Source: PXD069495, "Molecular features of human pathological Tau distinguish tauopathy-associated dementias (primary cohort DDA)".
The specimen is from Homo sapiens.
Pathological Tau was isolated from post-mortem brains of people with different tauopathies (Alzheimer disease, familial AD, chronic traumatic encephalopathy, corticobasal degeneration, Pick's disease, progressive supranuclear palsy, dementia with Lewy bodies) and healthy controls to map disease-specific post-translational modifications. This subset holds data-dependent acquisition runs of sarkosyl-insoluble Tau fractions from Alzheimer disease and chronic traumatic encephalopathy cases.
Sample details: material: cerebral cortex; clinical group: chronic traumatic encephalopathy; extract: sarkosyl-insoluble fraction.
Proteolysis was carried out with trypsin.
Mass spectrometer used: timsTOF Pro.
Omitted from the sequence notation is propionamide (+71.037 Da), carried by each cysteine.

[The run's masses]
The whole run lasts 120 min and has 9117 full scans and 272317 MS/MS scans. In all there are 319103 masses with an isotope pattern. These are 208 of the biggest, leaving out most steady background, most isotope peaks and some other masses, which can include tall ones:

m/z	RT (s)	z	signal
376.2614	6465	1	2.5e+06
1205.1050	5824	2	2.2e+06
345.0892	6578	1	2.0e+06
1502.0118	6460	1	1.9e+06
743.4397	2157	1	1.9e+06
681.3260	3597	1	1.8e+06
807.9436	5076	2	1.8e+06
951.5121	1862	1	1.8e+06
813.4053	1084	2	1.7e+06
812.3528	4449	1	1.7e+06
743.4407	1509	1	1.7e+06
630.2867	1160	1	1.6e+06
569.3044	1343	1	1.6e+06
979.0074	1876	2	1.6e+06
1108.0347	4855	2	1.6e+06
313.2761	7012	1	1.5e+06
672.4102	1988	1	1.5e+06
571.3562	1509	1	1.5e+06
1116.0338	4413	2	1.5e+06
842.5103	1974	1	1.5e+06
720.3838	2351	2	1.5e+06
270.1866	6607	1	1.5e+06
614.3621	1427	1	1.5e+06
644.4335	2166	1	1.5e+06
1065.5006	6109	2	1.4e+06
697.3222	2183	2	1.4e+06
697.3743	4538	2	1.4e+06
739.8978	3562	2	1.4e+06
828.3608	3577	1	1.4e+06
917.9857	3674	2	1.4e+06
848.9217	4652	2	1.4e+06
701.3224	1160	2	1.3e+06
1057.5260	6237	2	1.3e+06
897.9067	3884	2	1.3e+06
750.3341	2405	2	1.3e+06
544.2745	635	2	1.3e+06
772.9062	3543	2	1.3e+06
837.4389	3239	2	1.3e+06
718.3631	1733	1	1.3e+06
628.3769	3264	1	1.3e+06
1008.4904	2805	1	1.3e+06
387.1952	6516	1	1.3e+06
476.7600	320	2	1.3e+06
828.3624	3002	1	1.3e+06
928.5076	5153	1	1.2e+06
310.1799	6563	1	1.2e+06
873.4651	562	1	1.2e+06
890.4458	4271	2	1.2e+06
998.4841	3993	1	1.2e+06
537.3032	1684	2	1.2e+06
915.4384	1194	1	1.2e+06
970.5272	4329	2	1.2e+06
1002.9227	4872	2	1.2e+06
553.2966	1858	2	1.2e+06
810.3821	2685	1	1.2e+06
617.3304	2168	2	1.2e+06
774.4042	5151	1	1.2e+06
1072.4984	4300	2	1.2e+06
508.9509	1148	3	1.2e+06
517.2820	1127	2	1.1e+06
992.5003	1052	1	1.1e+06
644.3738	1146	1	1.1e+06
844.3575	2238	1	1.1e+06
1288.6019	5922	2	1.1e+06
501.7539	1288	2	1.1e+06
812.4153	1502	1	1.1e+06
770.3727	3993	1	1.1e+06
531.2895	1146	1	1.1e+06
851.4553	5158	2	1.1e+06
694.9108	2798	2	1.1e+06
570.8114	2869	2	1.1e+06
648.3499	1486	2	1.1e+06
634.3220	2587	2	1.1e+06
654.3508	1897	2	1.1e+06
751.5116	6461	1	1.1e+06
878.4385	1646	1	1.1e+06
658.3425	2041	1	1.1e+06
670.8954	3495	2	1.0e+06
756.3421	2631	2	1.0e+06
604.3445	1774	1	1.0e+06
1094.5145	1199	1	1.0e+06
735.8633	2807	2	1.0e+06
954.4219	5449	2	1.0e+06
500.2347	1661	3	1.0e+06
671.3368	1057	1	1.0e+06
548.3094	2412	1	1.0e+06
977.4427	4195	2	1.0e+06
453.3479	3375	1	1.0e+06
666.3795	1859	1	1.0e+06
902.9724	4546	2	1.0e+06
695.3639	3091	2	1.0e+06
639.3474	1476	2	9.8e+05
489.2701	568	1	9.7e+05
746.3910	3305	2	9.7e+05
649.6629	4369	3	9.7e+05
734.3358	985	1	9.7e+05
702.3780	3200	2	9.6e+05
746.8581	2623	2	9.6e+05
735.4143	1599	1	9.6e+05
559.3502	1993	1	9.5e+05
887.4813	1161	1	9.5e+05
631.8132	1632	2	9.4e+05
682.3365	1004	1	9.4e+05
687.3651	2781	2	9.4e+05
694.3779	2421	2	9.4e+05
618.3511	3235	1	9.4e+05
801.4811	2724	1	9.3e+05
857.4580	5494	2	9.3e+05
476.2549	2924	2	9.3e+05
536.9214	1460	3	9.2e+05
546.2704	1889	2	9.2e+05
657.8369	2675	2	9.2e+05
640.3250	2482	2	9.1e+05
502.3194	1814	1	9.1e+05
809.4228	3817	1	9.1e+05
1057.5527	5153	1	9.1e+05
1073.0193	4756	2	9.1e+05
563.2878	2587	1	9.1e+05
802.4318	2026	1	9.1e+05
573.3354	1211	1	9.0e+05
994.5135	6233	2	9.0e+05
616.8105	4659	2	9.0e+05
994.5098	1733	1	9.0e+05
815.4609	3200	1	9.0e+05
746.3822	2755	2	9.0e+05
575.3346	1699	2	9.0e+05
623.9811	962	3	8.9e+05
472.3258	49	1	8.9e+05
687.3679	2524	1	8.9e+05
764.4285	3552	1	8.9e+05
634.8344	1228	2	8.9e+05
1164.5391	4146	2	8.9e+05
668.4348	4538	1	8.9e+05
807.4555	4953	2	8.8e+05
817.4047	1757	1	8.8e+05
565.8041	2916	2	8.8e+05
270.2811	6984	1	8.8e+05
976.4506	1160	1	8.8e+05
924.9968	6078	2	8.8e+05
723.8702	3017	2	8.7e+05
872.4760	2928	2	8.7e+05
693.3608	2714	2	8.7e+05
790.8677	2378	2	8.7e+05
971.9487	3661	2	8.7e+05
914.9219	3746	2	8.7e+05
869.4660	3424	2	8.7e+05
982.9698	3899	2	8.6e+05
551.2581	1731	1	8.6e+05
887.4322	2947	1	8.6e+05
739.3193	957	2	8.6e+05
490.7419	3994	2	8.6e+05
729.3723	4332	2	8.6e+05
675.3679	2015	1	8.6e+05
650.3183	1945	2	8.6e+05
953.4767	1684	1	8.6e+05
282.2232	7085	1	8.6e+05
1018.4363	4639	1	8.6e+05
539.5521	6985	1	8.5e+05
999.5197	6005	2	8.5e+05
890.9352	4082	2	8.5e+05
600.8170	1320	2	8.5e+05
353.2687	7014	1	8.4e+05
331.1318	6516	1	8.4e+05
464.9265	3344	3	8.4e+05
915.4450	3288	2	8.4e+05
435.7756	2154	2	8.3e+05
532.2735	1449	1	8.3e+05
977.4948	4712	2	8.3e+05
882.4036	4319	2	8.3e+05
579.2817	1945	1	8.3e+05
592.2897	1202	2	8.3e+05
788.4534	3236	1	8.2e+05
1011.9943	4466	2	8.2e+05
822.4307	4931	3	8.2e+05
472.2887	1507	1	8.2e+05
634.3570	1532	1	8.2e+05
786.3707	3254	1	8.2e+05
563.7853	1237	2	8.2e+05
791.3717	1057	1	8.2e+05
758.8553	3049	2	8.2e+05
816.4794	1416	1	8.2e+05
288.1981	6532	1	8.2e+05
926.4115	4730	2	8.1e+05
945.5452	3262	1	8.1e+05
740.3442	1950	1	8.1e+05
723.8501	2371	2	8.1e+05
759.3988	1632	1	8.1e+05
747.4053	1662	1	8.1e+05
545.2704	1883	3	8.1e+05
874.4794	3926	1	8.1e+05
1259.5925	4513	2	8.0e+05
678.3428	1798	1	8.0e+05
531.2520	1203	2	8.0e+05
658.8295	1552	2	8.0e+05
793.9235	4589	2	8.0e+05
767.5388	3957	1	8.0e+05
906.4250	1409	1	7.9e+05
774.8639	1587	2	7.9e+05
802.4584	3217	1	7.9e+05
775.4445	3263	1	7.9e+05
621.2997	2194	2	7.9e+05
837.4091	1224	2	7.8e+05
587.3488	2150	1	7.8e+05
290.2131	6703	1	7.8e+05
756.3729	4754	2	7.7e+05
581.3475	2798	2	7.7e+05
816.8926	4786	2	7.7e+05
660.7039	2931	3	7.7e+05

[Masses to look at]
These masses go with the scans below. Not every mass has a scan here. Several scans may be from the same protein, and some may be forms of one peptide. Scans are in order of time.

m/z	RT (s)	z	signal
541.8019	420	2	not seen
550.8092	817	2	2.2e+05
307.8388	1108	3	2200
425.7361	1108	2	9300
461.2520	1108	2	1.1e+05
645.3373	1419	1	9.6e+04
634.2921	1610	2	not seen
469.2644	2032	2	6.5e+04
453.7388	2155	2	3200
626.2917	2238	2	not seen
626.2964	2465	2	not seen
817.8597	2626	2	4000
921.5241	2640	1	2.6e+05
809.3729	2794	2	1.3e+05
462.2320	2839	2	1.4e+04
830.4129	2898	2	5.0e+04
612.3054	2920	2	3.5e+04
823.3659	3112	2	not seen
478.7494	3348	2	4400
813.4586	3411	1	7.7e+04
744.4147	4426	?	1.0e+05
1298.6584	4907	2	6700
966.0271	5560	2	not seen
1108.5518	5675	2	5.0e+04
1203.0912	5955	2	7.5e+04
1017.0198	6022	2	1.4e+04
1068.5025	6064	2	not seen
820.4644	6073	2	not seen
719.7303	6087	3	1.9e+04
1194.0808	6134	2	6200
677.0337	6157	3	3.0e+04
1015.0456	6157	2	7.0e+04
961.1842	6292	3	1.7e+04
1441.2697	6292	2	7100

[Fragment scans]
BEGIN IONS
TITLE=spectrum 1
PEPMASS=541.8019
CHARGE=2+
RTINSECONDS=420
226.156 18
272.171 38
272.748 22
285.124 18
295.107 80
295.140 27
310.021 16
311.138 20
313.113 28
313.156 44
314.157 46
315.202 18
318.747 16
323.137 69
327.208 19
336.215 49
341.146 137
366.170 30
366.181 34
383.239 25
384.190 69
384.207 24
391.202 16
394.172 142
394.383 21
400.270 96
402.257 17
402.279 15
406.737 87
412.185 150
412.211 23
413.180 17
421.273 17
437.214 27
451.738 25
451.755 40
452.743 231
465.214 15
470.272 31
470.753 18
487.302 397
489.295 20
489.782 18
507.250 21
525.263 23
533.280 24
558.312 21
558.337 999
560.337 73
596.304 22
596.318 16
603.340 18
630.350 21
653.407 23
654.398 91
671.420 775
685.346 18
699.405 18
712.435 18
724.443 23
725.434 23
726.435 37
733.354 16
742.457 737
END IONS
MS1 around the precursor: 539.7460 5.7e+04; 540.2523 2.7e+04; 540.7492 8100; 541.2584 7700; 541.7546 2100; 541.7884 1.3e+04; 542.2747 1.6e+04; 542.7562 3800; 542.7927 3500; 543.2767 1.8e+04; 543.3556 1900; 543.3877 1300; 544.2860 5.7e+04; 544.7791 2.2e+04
First choice: D[-18.0106]GSVAIASKPR
Est. probability: 45%
Other contenders: DGS[-18.0106]VAIASKPR (40%)
The peaks do not settle the modification site.
Labelled peaks for the leading candidate: 226.156 (KP internal), 272.171 (y2), 323.137 (b4-H2O), 327.208 (y6-H2O++), 336.215 (y6++), 341.146 (b4), 383.239 (y3-NH3), 384.190 (a5), 394.172 (b5-H2O), 400.270 (y3), 412.185 (b5), 421.273 (y8++), 470.272 (y4-NH3), 487.302 (y4), 507.250 (b6-H2O), 525.263 (b6), 533.280 (prec-NH3++), 558.337 (y5), 596.304 (b7), 653.407 (y6-H2O), 654.398 (y6-NH3), 671.420 (y6), 724.443 (y7-H2O), 725.434 (y7-NH3), 742.457 (y7)

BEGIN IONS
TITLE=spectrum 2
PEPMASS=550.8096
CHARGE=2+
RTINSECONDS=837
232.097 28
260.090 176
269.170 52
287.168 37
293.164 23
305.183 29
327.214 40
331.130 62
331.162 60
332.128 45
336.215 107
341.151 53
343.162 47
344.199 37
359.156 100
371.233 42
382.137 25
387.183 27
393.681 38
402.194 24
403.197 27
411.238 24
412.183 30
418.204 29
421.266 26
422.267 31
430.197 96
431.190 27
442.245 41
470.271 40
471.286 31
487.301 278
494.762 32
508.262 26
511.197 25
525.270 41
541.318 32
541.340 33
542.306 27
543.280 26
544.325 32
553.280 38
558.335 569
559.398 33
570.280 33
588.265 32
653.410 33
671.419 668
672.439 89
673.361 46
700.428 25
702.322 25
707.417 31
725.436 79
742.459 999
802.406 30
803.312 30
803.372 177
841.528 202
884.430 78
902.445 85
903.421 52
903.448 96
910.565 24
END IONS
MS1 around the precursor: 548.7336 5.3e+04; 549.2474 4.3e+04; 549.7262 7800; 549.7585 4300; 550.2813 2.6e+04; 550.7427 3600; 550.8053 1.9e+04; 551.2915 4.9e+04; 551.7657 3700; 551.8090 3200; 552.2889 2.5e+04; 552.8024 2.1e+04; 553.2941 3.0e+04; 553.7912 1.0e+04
First choice: DGSVAIASKPR
Est. probability: 99%
Labelled peaks: 232.097 (a3), 260.090 (b3), 327.214 (y6-H2O++), 331.162 (a4), 336.215 (y6++), 341.151 (b4-H2O), 359.156 (b4), 412.183 (b5-H2O), 421.266 (y8++), 430.197 (b5), 470.271 (y4-NH3), 487.301 (y4), 525.270 (b6-H2O), 541.318 (y5-NH3), 543.280 (b6), 558.335 (y5), 653.410 (y6-H2O), 671.419 (y6), 725.436 (y7-NH3), 742.459 (y7), 841.528 (y8)

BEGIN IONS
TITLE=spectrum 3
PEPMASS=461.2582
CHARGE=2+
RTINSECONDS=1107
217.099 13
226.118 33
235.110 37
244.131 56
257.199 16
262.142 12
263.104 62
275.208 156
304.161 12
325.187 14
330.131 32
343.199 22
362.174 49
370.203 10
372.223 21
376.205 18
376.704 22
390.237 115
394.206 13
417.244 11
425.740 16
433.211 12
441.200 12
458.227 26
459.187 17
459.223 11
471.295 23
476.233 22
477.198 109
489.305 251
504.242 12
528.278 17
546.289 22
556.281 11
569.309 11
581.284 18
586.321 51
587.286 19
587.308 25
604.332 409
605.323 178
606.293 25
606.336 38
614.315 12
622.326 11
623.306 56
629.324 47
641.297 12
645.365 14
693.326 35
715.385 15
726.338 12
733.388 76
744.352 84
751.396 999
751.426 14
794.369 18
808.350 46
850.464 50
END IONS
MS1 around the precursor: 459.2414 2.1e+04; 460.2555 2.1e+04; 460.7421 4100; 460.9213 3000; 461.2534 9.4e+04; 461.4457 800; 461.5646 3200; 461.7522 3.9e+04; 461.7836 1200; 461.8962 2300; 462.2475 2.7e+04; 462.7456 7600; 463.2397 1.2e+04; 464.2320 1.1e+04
First choice: AVFDVDKK
Est. probability: 99%
Labelled peaks: 235.110 (FD-CO internal), 244.131 (DK internal), 257.199 (y2-H2O), 263.104 (FD internal), 275.208 (y2), 330.131 (DVD internal), 343.199 (VDK internal), 362.174 (VFD internal), 372.223 (y3-H2O), 376.205 (y6++), 390.237 (y3), 425.740 (y7++), 433.211 (b4), 458.227 (DVDK internal), 471.295 (y4-H2O), 477.198 (FDVD internal), 489.305 (y4), 586.321 (y5-H2O), 587.308 (y5-NH3), 604.332 (y5), 733.388 (y6-H2O), 751.396 (y6), 850.464 (y7)

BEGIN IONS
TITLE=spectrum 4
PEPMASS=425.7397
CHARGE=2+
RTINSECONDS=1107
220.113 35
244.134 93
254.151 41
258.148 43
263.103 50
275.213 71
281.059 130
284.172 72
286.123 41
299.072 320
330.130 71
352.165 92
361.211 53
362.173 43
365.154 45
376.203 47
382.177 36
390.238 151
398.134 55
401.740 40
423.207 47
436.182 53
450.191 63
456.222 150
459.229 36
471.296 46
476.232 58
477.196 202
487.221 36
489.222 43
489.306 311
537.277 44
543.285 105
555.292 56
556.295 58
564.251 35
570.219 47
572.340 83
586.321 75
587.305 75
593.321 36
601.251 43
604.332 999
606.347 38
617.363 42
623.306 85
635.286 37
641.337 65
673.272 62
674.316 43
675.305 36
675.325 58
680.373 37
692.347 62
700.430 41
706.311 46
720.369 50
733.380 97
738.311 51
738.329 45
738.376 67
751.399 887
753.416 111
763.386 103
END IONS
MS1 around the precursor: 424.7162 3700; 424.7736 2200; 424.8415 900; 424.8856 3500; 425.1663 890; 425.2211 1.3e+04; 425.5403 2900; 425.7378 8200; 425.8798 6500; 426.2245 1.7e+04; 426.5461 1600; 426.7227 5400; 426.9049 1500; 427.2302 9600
Against scan 3, the neutral mass is about 71.04 Da lighter. The two peak together, so the shorter may have broken off the longer in the ion source. Recurring here: that scan's y2, y3, y4, y5, y6 and y6++. Moved by the same mass: scan 3's b4 to 362.173 (b3 here).
First choice: VFDVDKK
Est. probability: 98%
Labelled peaks: 263.103 (FD internal), 275.213 (y2), 330.130 (DVD internal), 362.173 (b3), 376.203 (y6++), 390.238 (y3), 471.296 (y4-H2O), 489.306 (y4), 586.321 (y5-H2O), 587.305 (y5-NH3), 604.332 (y5), 733.380 (y6-H2O), 751.399 (y6)

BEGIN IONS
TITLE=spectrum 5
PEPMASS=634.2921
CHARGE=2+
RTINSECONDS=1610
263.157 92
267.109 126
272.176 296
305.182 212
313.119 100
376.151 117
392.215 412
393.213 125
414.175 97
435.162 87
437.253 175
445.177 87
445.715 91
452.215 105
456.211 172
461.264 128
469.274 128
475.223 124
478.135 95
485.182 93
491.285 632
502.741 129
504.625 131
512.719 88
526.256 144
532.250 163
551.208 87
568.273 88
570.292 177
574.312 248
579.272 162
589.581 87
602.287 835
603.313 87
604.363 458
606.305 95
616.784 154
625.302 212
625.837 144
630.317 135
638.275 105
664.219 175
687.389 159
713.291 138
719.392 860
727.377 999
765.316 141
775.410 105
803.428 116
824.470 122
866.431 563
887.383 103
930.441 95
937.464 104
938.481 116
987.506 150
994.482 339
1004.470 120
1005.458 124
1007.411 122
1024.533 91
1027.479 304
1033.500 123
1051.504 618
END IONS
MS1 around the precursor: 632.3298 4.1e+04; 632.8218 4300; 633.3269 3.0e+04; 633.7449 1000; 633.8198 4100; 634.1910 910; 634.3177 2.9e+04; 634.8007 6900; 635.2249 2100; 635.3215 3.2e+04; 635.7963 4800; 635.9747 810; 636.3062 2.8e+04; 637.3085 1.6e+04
First choice: [+27.9949]-GMGGAM[+15.9949]DLVSSAK
Est. probability: 80%
Labelled peaks: 305.182 (y3), 376.151 (M[+15.9949]DL internal), 392.215 (y4), 475.223 (M[+15.9949]DLV internal), 485.182 (b6-CH4SO), 491.285 (y5), 526.256 (y11++), 602.287 (prec-CH4SO++), 604.363 (y6), 664.219 (b7), 713.291 (b8-CH4SO), 719.392 (y7), 866.431 (y8), 937.464 (y9), 987.506 (y11-CH4SO), 994.482 (y10), 1033.500 (y11-H2O), 1051.504 (y11)

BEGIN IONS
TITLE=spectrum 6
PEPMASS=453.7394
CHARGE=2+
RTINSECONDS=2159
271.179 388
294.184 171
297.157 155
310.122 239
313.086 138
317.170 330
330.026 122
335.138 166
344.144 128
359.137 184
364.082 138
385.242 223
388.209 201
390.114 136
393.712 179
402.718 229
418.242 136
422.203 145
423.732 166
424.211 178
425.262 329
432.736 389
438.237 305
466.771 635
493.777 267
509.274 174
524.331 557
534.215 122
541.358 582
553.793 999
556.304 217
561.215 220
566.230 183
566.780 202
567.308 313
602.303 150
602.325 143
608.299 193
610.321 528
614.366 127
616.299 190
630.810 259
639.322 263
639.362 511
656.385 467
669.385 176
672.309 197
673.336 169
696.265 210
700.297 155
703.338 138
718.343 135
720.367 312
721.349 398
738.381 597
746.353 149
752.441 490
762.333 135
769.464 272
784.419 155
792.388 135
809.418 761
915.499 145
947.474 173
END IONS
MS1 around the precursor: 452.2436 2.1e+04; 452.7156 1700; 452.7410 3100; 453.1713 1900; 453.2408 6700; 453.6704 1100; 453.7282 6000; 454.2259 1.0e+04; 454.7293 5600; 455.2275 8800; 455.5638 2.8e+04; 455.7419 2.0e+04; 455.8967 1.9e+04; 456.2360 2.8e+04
First choice: PAQTASGFK
Est. probability: 99%
Labelled peaks: 294.184 (y2), 297.157 (b3), 438.237 (y4), 509.274 (y5), 610.321 (y6), 720.367 (y7-H2O), 721.349 (y7-NH3), 738.381 (y7), 792.388 (y8-NH3), 809.418 (y8)

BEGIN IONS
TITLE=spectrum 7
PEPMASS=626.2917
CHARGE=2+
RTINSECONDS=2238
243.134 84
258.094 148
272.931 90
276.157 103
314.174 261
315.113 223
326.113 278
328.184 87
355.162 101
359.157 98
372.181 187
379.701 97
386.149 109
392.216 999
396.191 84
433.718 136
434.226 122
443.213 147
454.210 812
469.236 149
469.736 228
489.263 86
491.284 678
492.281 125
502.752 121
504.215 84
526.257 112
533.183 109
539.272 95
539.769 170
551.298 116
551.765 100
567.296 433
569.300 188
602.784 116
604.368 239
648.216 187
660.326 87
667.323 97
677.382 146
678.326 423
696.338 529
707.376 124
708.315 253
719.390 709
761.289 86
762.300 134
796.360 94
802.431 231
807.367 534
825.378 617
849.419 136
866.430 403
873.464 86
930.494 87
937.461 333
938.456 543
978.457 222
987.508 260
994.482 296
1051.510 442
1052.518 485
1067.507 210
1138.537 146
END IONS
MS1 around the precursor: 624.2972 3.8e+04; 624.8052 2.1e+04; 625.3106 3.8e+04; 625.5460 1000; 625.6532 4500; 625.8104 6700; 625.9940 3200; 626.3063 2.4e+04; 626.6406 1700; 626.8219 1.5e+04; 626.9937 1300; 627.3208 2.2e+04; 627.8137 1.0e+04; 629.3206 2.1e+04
First choice: [+27.9949]-GMGGAMDLVSSAK
Est. probability: 25%
Labelled peaks: 392.216 (y4), 491.284 (y5), 533.183 (b6), 604.368 (y6), 648.216 (b7), 719.390 (y7), 761.289 (b8)

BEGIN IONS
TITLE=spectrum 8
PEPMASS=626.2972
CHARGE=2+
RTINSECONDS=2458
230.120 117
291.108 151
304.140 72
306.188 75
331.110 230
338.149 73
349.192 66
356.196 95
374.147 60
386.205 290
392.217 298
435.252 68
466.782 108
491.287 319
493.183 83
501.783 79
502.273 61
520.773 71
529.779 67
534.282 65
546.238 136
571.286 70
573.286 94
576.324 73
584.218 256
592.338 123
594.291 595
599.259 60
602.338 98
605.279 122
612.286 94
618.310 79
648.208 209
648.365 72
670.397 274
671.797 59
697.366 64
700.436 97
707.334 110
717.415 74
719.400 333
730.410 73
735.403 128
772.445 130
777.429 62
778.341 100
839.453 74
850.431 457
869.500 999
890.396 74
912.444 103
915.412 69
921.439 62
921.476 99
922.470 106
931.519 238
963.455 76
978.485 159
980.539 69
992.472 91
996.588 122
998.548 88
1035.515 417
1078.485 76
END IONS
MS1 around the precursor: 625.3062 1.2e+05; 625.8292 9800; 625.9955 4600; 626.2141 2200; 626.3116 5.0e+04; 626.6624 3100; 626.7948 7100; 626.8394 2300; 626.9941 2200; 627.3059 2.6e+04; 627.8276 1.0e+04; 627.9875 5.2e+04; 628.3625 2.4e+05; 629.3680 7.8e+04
First choice: [+27.9949]-GMGGAMDLVSSAK
Est. probability: 85%
Labelled peaks: 331.110 (b4), 392.217 (y4), 491.287 (y5), 648.208 (b7), 719.400 (y7), 850.431 (y8), 921.476 (y9), 978.485 (y10), 1035.515 (y11)

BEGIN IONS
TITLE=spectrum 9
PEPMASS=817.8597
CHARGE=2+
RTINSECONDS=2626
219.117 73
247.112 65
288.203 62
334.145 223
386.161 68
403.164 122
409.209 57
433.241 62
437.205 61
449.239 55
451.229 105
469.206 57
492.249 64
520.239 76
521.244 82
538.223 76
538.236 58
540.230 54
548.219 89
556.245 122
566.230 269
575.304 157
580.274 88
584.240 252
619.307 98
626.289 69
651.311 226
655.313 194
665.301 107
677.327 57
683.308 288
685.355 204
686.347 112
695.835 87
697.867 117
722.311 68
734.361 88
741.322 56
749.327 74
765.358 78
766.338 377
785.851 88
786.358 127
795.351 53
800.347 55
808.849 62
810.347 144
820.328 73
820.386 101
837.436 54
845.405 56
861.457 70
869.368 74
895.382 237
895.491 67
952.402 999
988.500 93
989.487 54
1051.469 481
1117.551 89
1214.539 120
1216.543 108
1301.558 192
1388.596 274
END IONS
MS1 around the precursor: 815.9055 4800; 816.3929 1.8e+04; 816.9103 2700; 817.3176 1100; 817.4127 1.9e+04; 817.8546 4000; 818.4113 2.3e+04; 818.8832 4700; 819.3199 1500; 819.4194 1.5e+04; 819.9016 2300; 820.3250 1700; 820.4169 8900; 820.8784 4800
First choice: M[+15.9949]VSSYVGEN[+0.9840]AEFER
Est. probability: 98%
Labelled peaks: 219.117 (a2), 247.112 (b2), 334.145 (b3), 403.164 (b4-H2O), 437.205 (VSSY internal), 451.229 (y3), 520.239 (b5-CH4SO), 556.245 (a5), 566.230 (b5-H2O), 580.274 (y4), 584.240 (b5), 619.307 (b6-CH4SO), 651.311 (y5), 655.313 (a6), 665.301 (b6-H2O), 683.308 (b6), 766.338 (y6), 785.851 (prec-CH4SO++), 786.358 (prec-CH4SO++ isotope), 808.849 (prec-H2O++), 869.368 (b8), 895.382 (y7), 952.402 (y8), 1051.469 (y9), 1214.539 (y10), 1301.558 (y11), 1388.596 (y12)

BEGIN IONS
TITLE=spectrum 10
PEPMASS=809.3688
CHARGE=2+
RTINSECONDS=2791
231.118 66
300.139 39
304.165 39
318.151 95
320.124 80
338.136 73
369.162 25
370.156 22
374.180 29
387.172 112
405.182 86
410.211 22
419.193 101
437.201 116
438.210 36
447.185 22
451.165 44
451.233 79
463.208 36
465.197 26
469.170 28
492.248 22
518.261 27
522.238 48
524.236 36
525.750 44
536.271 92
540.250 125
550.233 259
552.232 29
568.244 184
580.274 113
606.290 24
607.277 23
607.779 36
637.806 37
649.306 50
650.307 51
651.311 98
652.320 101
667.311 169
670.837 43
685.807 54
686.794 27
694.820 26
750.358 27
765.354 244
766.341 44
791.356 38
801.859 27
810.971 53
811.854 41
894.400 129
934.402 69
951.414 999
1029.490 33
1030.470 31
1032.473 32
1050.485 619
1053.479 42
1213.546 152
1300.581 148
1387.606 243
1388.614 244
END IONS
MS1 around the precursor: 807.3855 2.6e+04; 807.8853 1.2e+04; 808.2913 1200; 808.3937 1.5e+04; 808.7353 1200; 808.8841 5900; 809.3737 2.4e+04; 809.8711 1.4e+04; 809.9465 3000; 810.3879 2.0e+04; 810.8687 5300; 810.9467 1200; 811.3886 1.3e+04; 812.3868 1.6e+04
Compared with scan 9, this peptide measures about 16.98 Da lighter. The peaks in common include that scan's y3, y4 and y5.
First choice: MVSSYVGENAEFER
Est. probability: 99%
Labelled peaks: 231.118 (b2), 300.139 (b3-H2O), 304.165 (y2), 318.151 (b3), 320.124 (SSY-H2O internal), 338.136 (SSY internal), 387.172 (b4-H2O), 405.182 (b4), 437.201 (VSSY internal), 451.233 (y3), 525.750 (y9++), 540.250 (a5), 550.233 (b5-H2O), 568.244 (b5), 580.274 (y4), 607.277 (y10++), 649.306 (b6-H2O), 651.311 (y5), 667.311 (b6), 685.807 (y12-NH3++), 765.354 (y6), 894.400 (y7), 934.402 (y8-NH3), 951.414 (y8), 1032.473 (y9-H2O), 1050.485 (y9), 1213.546 (y10), 1300.581 (y11), 1387.606 (y12), 1388.614 (y12 isotope)

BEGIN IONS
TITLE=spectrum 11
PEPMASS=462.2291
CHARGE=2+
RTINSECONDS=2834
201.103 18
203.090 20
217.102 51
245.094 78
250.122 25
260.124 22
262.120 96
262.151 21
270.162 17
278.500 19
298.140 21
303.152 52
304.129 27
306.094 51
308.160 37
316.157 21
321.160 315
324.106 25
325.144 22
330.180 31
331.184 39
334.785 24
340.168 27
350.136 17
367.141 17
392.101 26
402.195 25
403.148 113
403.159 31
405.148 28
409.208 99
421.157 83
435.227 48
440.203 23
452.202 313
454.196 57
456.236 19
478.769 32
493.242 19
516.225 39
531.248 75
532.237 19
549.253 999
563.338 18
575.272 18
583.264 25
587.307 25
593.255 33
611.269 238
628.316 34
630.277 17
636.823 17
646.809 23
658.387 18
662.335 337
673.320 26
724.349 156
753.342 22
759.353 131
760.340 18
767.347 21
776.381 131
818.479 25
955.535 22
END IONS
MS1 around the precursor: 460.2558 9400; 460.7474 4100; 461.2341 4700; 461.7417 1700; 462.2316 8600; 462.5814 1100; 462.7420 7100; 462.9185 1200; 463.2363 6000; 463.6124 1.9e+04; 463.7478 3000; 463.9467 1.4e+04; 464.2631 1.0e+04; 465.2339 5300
First choice: FNLPMCK
Est. probability: 99%
Labelled peaks: 245.094 (b2-NH3), 262.120 (b2), 303.152 (y2-H2O), 304.129 (y2-NH3), 306.094 (MC internal), 321.160 (y2), 403.148 (PMC internal), 452.202 (y3), 531.248 (y4-H2O), 549.253 (y4), 662.335 (y5), 759.353 (y6-NH3), 776.381 (y6)

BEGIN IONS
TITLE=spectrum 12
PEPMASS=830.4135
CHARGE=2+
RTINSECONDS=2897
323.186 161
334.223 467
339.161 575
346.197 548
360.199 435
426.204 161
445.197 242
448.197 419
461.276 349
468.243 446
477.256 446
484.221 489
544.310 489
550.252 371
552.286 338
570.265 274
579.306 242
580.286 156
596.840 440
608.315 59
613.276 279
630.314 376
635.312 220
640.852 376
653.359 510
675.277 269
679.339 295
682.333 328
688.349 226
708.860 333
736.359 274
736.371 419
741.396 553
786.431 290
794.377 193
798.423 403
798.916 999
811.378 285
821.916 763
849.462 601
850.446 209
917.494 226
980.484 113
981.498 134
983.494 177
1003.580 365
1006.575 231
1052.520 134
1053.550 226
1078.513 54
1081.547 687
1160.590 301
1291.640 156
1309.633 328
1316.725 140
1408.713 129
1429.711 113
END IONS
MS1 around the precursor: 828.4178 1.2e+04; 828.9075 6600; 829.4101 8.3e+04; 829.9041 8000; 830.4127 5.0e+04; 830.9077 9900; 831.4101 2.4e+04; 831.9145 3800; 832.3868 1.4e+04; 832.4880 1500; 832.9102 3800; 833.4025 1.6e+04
First choice: GGHVDLTMLGAM[+15.9949]QVSK
Est. probability: 99%
Labelled peaks: 448.197 (b5-H2O), 461.276 (y4), 544.310 (y5-CH4SO), 608.315 (y5), 679.339 (y6), 736.371 (y7), 798.423 (prec-CH4SO++), 811.378 (b8), 821.916 (prec-NH3++), 849.462 (y8), 980.484 (y9), 981.498 (b10), 1052.520 (b11), 1081.547 (y10), 1291.640 (y12-H2O), 1309.633 (y12), 1408.713 (y13)

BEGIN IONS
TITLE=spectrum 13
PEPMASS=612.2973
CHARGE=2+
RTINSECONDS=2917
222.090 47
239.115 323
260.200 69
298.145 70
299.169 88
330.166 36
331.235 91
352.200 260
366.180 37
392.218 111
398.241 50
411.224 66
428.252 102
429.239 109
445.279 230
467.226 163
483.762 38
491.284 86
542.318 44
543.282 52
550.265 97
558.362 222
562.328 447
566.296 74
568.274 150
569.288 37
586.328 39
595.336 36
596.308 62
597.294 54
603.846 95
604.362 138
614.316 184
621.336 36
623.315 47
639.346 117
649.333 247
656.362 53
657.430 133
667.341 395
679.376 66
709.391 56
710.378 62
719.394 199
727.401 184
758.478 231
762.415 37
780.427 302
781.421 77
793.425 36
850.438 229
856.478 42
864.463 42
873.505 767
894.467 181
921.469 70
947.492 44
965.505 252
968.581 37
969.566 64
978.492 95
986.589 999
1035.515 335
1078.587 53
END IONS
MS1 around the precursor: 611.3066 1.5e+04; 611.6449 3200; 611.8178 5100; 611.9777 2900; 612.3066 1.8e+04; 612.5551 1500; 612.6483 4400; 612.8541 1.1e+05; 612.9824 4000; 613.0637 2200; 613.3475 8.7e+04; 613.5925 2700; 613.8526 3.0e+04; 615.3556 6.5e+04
Compared with scan 8, this peptide measures about 28.00 Da lighter. The peaks in common include scan 8's y4, y5, y7, y8, y9, y10 and y11.
First choice: GMGGAMDLVSSAK
Est. probability: 90%
Labelled peaks: 392.218 (y4), 491.284 (y5), 604.362 (y6), 719.394 (y7), 850.438 (y8), 921.469 (y9), 978.492 (y10), 1035.515 (y11)
Probably mixed in: THIDTVINALK [z=2] - 239.115 (b2), 260.200 (y2), 331.235 (y3), 352.200 (b3), 445.279 (y4), 467.226 (b4), 558.362 (y5), 568.274 (b5), 657.430 (y6), 667.341 (b6), 758.478 (y7), 780.427 (b7), 873.505 (y8), 894.467 (b8), 965.505 (b9), 986.589 (y9), 1078.587 (b10)

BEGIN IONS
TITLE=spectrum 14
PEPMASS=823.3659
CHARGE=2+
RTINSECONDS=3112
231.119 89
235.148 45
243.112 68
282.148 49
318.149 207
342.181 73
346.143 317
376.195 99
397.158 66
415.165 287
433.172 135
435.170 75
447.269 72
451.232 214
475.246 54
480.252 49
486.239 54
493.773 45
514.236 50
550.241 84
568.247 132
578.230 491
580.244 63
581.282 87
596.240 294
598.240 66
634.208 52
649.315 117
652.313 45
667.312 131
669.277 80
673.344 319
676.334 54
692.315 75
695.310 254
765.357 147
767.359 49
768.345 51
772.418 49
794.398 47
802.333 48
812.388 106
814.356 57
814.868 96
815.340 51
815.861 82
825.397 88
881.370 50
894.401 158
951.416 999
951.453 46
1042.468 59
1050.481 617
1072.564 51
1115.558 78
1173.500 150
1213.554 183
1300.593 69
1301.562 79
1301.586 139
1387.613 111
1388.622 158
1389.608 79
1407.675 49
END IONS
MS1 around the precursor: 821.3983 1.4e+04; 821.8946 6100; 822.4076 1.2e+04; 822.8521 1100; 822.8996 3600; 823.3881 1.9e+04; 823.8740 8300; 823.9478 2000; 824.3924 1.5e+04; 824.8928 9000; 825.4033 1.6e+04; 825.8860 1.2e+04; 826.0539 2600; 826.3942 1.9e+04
Compared with scan 10, this peptide measures about 27.99 Da heavier. The peaks in common include scan 10's y3, y6, y7, y8, y9, y10, y11 and y12. Shifted by that mass: that scan's b3 to 346.143, b4 to 433.172, b5 to 596.240, b6 to 695.310.
First choice: [+27.9949]-MVSSYVGENAEFER
Est. probability: 85%
Labelled peaks: 231.119 (a2), 318.149 (a3), 346.143 (b3), 415.165 (b4-H2O), 433.172 (b4), 451.232 (y3), 568.247 (a5), 578.230 (b5-H2O), 596.240 (b5), 667.312 (a6), 695.310 (b6), 765.357 (y6), 814.356 (prec-H2O++), 881.370 (b8), 894.401 (y7), 951.416 (y8), 1050.481 (y9), 1213.554 (y10), 1300.593 (y11), 1387.613 (y12), 1388.622 (y12 isotope)

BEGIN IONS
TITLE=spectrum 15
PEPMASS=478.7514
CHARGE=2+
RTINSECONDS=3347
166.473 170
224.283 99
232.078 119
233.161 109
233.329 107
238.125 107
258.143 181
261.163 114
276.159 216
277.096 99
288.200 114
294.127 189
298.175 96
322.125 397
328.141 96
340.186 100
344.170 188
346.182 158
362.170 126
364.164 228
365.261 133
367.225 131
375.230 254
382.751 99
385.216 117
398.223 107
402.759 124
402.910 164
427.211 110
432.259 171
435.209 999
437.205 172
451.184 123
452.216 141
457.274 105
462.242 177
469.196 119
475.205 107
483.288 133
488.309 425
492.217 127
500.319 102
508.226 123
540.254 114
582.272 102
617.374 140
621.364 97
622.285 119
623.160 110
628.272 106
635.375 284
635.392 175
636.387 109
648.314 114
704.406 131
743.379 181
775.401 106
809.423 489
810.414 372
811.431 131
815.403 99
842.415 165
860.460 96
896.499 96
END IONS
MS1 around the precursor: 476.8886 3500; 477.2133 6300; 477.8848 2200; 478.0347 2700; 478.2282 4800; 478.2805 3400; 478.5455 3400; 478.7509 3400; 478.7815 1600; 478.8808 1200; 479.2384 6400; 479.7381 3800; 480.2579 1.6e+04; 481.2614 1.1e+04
First choice: FCFLVEK
Est. probability: 98%
Labelled peaks: 258.143 (y2-H2O), 276.159 (y2), 294.127 (a2), 322.125 (b2), 375.230 (y3), 435.209 (CFL internal), 451.184 (b3-H2O), 469.196 (b3), 488.309 (y4), 582.272 (b4), 617.374 (y5-H2O), 635.375 (y5), 809.423 (y6)

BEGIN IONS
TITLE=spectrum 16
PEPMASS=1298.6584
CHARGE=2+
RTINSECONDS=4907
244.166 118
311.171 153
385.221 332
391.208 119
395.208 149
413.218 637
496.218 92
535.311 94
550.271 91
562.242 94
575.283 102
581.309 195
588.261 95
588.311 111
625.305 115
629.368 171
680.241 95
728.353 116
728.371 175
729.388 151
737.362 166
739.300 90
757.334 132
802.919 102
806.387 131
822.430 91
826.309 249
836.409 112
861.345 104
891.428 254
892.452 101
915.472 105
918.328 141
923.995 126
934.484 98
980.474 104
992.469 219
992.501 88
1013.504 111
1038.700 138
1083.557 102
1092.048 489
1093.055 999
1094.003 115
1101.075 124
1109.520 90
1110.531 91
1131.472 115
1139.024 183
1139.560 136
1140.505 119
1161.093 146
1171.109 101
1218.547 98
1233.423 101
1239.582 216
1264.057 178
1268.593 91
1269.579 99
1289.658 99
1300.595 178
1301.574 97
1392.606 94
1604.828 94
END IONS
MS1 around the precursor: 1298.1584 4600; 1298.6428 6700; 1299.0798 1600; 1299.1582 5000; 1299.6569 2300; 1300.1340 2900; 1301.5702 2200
First choice: no confident match

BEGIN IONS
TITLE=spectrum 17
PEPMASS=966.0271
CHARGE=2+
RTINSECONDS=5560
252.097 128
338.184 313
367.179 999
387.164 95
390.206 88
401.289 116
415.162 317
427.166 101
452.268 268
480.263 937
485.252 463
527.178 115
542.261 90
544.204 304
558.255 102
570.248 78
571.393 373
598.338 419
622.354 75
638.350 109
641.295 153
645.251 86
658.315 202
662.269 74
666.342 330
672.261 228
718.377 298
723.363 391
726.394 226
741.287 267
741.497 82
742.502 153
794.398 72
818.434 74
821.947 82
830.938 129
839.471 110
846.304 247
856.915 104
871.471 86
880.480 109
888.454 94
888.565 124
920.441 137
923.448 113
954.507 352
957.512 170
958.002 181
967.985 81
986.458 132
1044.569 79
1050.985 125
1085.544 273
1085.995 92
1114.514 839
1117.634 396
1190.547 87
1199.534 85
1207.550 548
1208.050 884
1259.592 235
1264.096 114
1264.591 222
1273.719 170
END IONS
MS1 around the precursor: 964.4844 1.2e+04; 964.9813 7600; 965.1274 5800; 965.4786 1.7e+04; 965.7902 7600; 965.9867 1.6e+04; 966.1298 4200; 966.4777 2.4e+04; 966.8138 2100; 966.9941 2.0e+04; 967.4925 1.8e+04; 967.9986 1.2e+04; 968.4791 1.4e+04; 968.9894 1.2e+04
First choice: TAVSNNAGVDNFGLGLLLR
Est. probability: 80%
Labelled peaks: 401.289 (y3), 570.248 (b6-NH3), 571.393 (y5), 641.295 (b7-NH3), 658.315 (b7), 741.497 (y7), 871.471 (y17-NH3++), 888.565 (y8), 957.512 (prec-NH3++), 1117.634 (y10), 1190.547 (b12), 1273.719 (y12)

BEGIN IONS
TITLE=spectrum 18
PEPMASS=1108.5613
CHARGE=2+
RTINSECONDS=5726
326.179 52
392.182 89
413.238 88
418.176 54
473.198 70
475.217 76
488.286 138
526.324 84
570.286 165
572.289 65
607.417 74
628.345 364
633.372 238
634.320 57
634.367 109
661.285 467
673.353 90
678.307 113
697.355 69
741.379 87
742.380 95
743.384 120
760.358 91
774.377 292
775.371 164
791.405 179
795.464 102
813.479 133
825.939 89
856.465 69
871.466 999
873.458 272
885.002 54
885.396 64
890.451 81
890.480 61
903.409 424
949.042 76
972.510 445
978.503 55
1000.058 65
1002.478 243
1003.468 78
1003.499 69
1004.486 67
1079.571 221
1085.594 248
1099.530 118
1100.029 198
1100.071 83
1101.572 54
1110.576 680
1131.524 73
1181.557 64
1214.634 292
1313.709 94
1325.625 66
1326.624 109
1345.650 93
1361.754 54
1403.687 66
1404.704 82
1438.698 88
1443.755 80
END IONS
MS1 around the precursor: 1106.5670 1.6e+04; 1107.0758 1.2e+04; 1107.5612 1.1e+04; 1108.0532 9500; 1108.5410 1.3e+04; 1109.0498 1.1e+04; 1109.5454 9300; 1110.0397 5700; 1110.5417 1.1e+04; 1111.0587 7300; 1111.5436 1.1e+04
First choice: [-17.0265]-QYLSGELEVELTPQGTLAER
Est. probability: 90%
Labelled peaks: 475.217 (b4), 488.286 (y4), 628.345 (y6-H2O), 661.285 (b6), 774.377 (b7), 871.466 (y8), 885.396 (b8-H2O), 903.409 (b8), 972.510 (y9), 1002.478 (b9), 1085.594 (y10), 1100.029 (prec-NH3++), 1131.524 (b10), 1214.634 (y11), 1313.709 (y12), 1345.650 (b12)
Probably mixed in: DLYANTVLSGGTTMYPGIADR [z=2] - 392.182 (b3), 678.307 (b6), 791.405 (y7), 1181.557 (y11), 1438.698 (y14)

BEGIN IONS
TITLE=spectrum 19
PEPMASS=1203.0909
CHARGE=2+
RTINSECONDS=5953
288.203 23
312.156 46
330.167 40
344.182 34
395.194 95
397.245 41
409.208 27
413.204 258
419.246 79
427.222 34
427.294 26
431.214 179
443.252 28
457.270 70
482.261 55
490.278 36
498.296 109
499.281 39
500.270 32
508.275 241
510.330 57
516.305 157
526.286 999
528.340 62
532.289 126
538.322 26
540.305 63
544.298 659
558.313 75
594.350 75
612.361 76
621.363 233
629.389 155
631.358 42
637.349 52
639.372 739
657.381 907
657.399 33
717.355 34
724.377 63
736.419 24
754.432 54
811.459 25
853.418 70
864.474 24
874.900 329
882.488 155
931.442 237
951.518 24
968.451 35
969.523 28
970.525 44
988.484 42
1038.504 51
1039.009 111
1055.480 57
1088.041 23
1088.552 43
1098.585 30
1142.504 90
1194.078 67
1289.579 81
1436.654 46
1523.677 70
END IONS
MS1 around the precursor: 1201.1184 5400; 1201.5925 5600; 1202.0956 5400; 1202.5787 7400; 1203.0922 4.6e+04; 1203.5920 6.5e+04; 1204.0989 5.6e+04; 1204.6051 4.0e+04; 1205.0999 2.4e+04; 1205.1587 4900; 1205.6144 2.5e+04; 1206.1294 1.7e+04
First choice: ETVTILPGASFFSSDESFAMIR
Est. probability: 99%
Labelled peaks: 288.203 (y2), 312.156 (b3-H2O), 330.167 (b3), 413.204 (b4-H2O), 419.246 (y3), 427.294 (VTIL internal), 431.214 (b4), 490.278 (y4), 516.305 (a5), 526.286 (b5-H2O), 544.298 (b5), 629.389 (a6), 637.349 (y5), 639.372 (b6-H2O), 657.381 (b6), 724.377 (y6), 736.419 (b7-H2O), 754.432 (b7), 811.459 (b8), 853.418 (y7), 864.474 (b9-H2O), 874.900 (y16++), 882.488 (b9), 931.442 (y17++), 951.518 (b10-H2O), 968.451 (y8), 969.523 (b10), 1038.504 (y19++), 1039.009 (y19++ isotope), 1055.480 (y9), 1088.041 (y20++), 1088.552 (y20++ isotope), 1098.585 (b11-H2O), 1142.504 (y10), 1194.078 (prec-H2O++), 1289.579 (y11), 1436.654 (y12), 1523.677 (y13)

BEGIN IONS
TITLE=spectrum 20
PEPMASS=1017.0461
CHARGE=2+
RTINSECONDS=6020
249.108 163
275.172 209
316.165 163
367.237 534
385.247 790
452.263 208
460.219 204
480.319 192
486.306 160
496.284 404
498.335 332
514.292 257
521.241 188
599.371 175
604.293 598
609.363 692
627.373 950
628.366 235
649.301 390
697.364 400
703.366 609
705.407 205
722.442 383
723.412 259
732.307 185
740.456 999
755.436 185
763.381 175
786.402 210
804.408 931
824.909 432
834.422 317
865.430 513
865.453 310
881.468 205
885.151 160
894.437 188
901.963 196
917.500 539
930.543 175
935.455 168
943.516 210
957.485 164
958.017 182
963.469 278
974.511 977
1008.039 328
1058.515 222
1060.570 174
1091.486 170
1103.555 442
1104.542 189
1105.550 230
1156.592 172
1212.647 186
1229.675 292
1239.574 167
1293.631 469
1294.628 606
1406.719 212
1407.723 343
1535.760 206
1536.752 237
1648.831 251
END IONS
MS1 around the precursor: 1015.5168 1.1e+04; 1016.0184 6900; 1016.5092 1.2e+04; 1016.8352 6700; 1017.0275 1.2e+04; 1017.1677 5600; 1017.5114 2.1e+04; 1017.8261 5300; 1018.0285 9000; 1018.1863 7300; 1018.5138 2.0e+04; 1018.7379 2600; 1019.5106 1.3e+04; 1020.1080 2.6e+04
First choice: GLTLIELW[+3.9949]EGLTVDDVQK
Est. probability: 90%
Labelled peaks: 275.172 (y2), 367.237 (b4-H2O), 385.247 (b4), 480.319 (b5-H2O), 498.335 (b5), 604.293 (y5), 609.363 (b6-H2O), 627.373 (b6), 703.366 (y6), 722.442 (b7-H2O), 740.456 (b7), 786.402 (y7-H2O), 804.408 (y7), 824.909 (y14++), 881.468 (y15++), 917.500 (y8), 930.543 (b8), 957.485 (y9-NH3), 974.511 (y9), 1008.039 (prec-H2O++), 1103.555 (y10), 1229.675 (b11), 1293.631 (y11), 1294.628 (y11 isotope), 1406.719 (y12), 1407.723 (y12 isotope), 1535.760 (y13), 1536.752 (y13 isotope), 1648.831 (y14)

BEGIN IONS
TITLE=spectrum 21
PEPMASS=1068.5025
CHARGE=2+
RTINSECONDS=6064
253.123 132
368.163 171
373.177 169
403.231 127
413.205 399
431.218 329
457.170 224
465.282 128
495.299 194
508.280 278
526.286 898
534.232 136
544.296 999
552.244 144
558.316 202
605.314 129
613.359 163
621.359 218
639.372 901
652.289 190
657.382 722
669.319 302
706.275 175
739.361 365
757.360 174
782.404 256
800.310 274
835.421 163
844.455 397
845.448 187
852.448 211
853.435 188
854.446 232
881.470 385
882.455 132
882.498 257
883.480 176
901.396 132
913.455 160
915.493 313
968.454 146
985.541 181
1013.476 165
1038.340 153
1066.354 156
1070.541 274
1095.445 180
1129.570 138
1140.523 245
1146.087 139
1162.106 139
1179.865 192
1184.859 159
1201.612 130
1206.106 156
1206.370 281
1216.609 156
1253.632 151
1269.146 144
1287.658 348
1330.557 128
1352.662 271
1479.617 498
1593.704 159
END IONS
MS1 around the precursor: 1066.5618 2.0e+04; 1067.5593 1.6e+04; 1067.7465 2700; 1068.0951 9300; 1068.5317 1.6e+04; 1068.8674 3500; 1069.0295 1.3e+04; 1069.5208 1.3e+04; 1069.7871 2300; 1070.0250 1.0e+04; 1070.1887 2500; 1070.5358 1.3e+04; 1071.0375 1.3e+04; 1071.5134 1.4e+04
Relative to scan 19, the neutral mass is about 269.18 Da lighter. Recurring here: scan 19's b4, b5, b6 and b9. Moved by the same mass: that scan's y5 to 368.163 (y3 here).
First choice: ETVTILPGASFFSSDESFAM
Est. probability: 90%
Labelled peaks: 368.163 (y3), 413.205 (b4-H2O), 431.218 (b4), 526.286 (b5-H2O), 544.296 (b5), 639.372 (b6-H2O), 657.382 (b6), 882.498 (b9), 1479.617 (y14)

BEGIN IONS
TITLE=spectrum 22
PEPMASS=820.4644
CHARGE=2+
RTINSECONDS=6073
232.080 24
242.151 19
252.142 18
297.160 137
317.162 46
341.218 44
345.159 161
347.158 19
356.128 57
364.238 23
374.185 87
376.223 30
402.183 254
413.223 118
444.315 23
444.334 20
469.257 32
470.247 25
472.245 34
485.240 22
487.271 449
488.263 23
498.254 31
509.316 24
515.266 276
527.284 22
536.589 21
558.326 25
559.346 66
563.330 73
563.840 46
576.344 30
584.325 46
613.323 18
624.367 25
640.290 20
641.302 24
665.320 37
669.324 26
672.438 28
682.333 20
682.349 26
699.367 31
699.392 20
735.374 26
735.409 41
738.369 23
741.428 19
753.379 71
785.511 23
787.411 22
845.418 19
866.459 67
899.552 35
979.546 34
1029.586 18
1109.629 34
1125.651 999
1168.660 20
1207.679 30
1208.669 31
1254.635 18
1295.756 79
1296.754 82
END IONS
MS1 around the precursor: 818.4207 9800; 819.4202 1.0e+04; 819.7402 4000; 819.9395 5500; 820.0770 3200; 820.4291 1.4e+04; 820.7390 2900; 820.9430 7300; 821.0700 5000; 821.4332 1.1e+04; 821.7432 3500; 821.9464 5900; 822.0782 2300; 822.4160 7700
First choice: GLCGIPENLIDALLK
Est. probability: 99%
Labelled peaks: 317.162 (a3), 341.218 (NLI internal), 345.159 (b3), 374.185 (a4), 402.183 (b4), 444.315 (y4), 487.271 (a5), 515.266 (b5), 559.346 (y5), 563.330 (y10++), 672.438 (y6), 735.409 (y13++), 785.511 (y7), 899.552 (y8), 1125.651 (y10), 1295.756 (y12), 1296.754 (y12 isotope)

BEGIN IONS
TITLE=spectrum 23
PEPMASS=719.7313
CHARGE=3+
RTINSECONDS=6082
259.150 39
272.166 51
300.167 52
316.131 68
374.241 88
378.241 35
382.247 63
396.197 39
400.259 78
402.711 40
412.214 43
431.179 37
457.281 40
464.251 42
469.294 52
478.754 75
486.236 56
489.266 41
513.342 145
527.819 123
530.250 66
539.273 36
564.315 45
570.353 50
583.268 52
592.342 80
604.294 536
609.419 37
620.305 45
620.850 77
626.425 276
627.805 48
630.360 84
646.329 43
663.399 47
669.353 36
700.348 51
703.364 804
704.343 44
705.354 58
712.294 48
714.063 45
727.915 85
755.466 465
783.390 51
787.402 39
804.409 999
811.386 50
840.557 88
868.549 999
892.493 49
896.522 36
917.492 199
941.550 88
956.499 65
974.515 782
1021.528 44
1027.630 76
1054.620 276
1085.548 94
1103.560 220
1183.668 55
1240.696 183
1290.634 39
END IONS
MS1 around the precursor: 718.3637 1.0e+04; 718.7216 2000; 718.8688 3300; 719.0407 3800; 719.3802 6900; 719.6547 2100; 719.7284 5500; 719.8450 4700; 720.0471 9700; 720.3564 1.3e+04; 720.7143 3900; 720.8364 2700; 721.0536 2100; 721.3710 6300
Against scan 20, this peptide measures about 124.09 Da heavier. Recurring here: that scan's y5, y6, y7, y8, y9 and y10. Shifted by that mass: scan 20's b8 to 1054.620 (b9 here).
First choice: KGLTLIELWEGLTVDDVQK
Est. probability: 99%
Labelled peaks: 316.131 (WE internal), 374.241 (y3), 378.241 (b7++), 382.247 (b4-H2O), 400.259 (b4), 402.711 (y7++), 431.179 (TVDD internal), 478.754 (y9-H2O++), 486.236 (LWEG internal), 489.266 (y4), 513.342 (b5), 527.819 (b9++), 592.342 (b10++), 604.294 (y5), 620.850 (b11++), 626.425 (b6), 703.364 (y6), 714.063 (prec-NH3+++), 727.915 (b13++), 755.466 (b7), 804.409 (y7), 840.557 (a8), 868.549 (b8), 892.493 (b16++), 917.492 (y8), 956.499 (y9-H2O), 974.515 (y9), 1054.620 (b9), 1085.548 (y10-H2O), 1103.560 (y10), 1183.668 (b10), 1240.696 (b11)

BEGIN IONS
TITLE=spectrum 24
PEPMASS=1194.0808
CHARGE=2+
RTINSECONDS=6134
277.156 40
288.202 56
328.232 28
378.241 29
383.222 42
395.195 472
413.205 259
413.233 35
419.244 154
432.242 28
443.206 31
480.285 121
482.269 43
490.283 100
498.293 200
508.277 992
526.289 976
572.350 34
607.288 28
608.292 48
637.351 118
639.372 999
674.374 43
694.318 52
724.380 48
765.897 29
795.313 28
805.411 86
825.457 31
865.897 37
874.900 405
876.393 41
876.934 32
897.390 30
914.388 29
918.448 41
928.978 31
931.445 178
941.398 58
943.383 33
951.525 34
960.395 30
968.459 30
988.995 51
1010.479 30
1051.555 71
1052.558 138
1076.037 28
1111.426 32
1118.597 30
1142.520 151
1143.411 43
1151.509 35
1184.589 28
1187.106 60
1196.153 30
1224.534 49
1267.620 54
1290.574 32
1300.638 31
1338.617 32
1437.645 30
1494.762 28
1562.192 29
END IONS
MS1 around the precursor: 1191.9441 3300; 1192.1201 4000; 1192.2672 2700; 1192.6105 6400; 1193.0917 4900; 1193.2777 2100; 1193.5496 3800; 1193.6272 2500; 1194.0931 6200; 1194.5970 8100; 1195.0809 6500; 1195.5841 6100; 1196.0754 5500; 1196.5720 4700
Against scan 19, this peptide measures about 18.02 Da lighter. The peaks in common include that scan's y3, y4, y5, y6, y8, y10, y16++ and y17++. Shifted by that mass: scan 19's b4 to 413.205, b5 to 526.289, b6 to 639.372.
First choice: [-18.0106]-ETVTILPGASFFSSDESFAMIR
Est. probability: 75%
Labelled peaks: 288.202 (y2), 395.195 (b4-H2O), 413.205 (b4), 419.244 (y3), 490.283 (y4), 498.293 (a5), 508.277 (b5-H2O), 526.289 (b5), 607.288 (PGASFF internal), 637.351 (y5), 639.372 (b6), 724.380 (y6), 865.897 (y16-H2O++), 874.900 (y16++), 931.445 (y17++), 951.525 (b10), 968.459 (y8), 1142.520 (y10)

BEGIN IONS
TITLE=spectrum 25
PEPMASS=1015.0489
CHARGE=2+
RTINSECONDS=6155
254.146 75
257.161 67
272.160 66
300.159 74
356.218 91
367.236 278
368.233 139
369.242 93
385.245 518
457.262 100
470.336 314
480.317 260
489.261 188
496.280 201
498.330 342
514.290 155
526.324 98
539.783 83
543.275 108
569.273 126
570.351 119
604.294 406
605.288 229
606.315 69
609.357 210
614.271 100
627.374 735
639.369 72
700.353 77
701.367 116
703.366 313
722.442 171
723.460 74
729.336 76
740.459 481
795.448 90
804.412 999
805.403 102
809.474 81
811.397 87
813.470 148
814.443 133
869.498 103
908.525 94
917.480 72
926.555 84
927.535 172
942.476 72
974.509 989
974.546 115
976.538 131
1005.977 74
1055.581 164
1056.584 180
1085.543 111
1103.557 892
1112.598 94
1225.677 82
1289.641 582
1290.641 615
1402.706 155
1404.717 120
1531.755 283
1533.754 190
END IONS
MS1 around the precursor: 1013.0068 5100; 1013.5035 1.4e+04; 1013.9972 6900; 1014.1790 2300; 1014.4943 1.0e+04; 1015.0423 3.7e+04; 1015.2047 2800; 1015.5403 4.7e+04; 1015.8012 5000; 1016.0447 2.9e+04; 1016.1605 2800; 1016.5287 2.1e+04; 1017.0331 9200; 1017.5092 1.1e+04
Compared with scan 20, the neutral mass is about 3.99 Da lighter. Recurring here: scan 20's b6, b7, y5, y6, y7, y8, y9 and y10. Shifted by that mass: scan 20's b11 to 1225.677, y11 to 1289.641, y12 to 1402.706, y13 to 1531.755.
First choice: GLTLIELWEGLTVDDVQK
Est. probability: 99%
Labelled peaks: 254.146 (b3-H2O), 257.161 (y2-H2O), 272.160 (b3), 356.218 (LIE internal), 367.236 (b4-H2O), 385.245 (b4), 457.262 (TLIE internal), 470.336 (a5), 480.317 (b5-H2O), 489.261 (y4), 498.330 (b5), 543.275 (y10-H2O++), 604.294 (y5), 609.357 (b6-H2O), 627.374 (b6), 703.366 (y6), 722.442 (b7-H2O), 740.459 (b7), 804.412 (y7), 908.525 (b8-H2O), 917.480 (y8), 974.509 (y9), 1055.581 (b9), 1056.584 (b9 isotope), 1085.543 (y10-H2O), 1103.557 (y10), 1112.598 (b10), 1225.677 (b11), 1289.641 (y11), 1290.641 (y11 isotope), 1402.706 (y12), 1531.755 (y13)

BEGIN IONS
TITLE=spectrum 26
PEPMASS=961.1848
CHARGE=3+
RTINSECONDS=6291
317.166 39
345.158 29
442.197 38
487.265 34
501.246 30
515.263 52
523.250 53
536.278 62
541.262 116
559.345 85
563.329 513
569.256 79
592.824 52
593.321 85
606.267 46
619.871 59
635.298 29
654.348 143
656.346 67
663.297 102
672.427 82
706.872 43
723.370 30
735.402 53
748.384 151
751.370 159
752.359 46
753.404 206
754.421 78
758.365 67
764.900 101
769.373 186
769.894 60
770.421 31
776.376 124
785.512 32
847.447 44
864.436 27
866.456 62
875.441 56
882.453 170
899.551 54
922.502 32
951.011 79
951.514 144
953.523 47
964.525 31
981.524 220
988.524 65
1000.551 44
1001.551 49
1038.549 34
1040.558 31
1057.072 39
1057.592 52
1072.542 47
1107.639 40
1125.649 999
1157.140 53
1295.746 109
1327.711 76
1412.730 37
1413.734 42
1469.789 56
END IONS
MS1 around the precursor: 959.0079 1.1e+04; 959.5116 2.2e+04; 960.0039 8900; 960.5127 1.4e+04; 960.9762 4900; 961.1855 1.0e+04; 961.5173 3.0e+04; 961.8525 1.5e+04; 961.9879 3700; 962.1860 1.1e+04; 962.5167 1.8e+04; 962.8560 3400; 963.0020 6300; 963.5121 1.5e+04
Compared with scan 22, this peptide measures about 1241.62 Da heavier. Recurring here: that scan's y5, y6, y7, y8, y10, y10++, y12 and y13++.
First choice: DIPDGATVLVGGFGLCGIPENLIDALLK
Est. probability: 90%
Labelled peaks: 345.158 (GLC internal), 541.262 (a6), 559.345 (y5), 563.329 (y10++), 569.256 (b6), 619.871 (y11++), 672.427 (y6), 735.402 (y13++), 751.370 (b8-H2O), 769.373 (b8), 785.512 (y7), 864.436 (b9-H2O), 882.453 (b9), 899.551 (y8), 922.502 (y17++), 951.011 (y18++), 951.514 (y18++ isotope), 953.523 (a10), 981.524 (b10), 1000.551 (y19++), 1038.549 (b11), 1107.639 (y10-H2O), 1125.649 (y10), 1157.140 (y22++), 1295.746 (y12), 1412.730 (b15), 1413.734 (b15 isotope), 1469.789 (y13)

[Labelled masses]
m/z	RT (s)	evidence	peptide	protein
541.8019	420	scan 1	D[-18.0106]GSVAIASKPR (site uncertain)	OXCT1
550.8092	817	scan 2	DGSVAIASKPR	OXCT1
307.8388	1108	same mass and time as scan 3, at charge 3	AVFDVDKK	OXCT1
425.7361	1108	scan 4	VFDVDKK	OXCT1
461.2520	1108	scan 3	AVFDVDKK	OXCT1
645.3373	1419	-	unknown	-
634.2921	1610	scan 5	[+27.9949]-GMGGAM[+15.9949]DLVSSAK (uncertain)	OXCT1, if the peptide is right
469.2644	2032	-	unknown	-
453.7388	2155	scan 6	PAQTASGFK	BAIAP2
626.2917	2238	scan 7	[+27.9949]-GMGGAMDLVSSAK (only a guess)	OXCT1, if the peptide is right
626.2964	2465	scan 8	[+27.9949]-GMGGAMDLVSSAK	OXCT1
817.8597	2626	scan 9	M[+15.9949]VSSYVGEN[+0.9840]AEFER	OXCT1
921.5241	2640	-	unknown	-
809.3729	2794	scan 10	MVSSYVGENAEFER	OXCT1
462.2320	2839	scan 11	FNLPMCK	OXCT1
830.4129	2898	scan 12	GGHVDLTMLGAM[+15.9949]QVSK	OXCT1
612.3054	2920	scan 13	GMGGAMDLVSSAK	OXCT1
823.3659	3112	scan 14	[+27.9949]-MVSSYVGENAEFER	OXCT1
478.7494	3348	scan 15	FCFLVEK	BAIAP2
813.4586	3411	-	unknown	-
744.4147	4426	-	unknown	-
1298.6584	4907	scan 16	unknown	-
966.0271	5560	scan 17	TAVSNNAGVDNFGLGLLLR (uncertain)	OXCT1, if the peptide is right
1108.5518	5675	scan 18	[-17.0265]-QYLSGELEVELTPQGTLAER	OXCT1
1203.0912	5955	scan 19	ETVTILPGASFFSSDESFAMIR	OXCT1
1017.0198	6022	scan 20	GLTLIELW[+3.9949]EGLTVDDVQK	OXCT1
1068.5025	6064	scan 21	ETVTILPGASFFSSDESFAM	OXCT1
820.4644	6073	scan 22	GLCGIPENLIDALLK	OXCT1
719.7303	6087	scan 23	KGLTLIELWEGLTVDDVQK	OXCT1
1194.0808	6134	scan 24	[-18.0106]-ETVTILPGASFFSSDESFAMIR (uncertain)	OXCT1, if the peptide is right
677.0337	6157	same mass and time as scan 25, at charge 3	GLTLIELWEGLTVDDVQK	OXCT1
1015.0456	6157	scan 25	GLTLIELWEGLTVDDVQK	OXCT1
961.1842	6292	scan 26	DIPDGATVLVGGFGLCGIPENLIDALLK	OXCT1
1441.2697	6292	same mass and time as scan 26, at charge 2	DIPDGATVLVGGFGLCGIPENLIDALLK	OXCT1

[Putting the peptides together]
- Scans 1, 2, 3, 4, 8, 9, 10, 11, 12, 13, 14, 18, 19, 20, 21, 22, 23, 25 and 26: 14 peptides of Succinyl-CoA:3-ketoacid coenzyme A transferase 1, mitochondrial (OXCT1, P55809). These scans cover residues 52-79, 111-144, 177-187, 230-236, 369-406, 422-434 and 474-500 of its 520 residues. Scans 5, 7, 17 and 24 may belong here too.
- Scans 6 and 15: 2 peptides of BAR/IMD domain-containing adapter protein 2 (BAIAP2, Q9UQB8). These scans cover residues 194-200 and 479-487 of its 552 residues.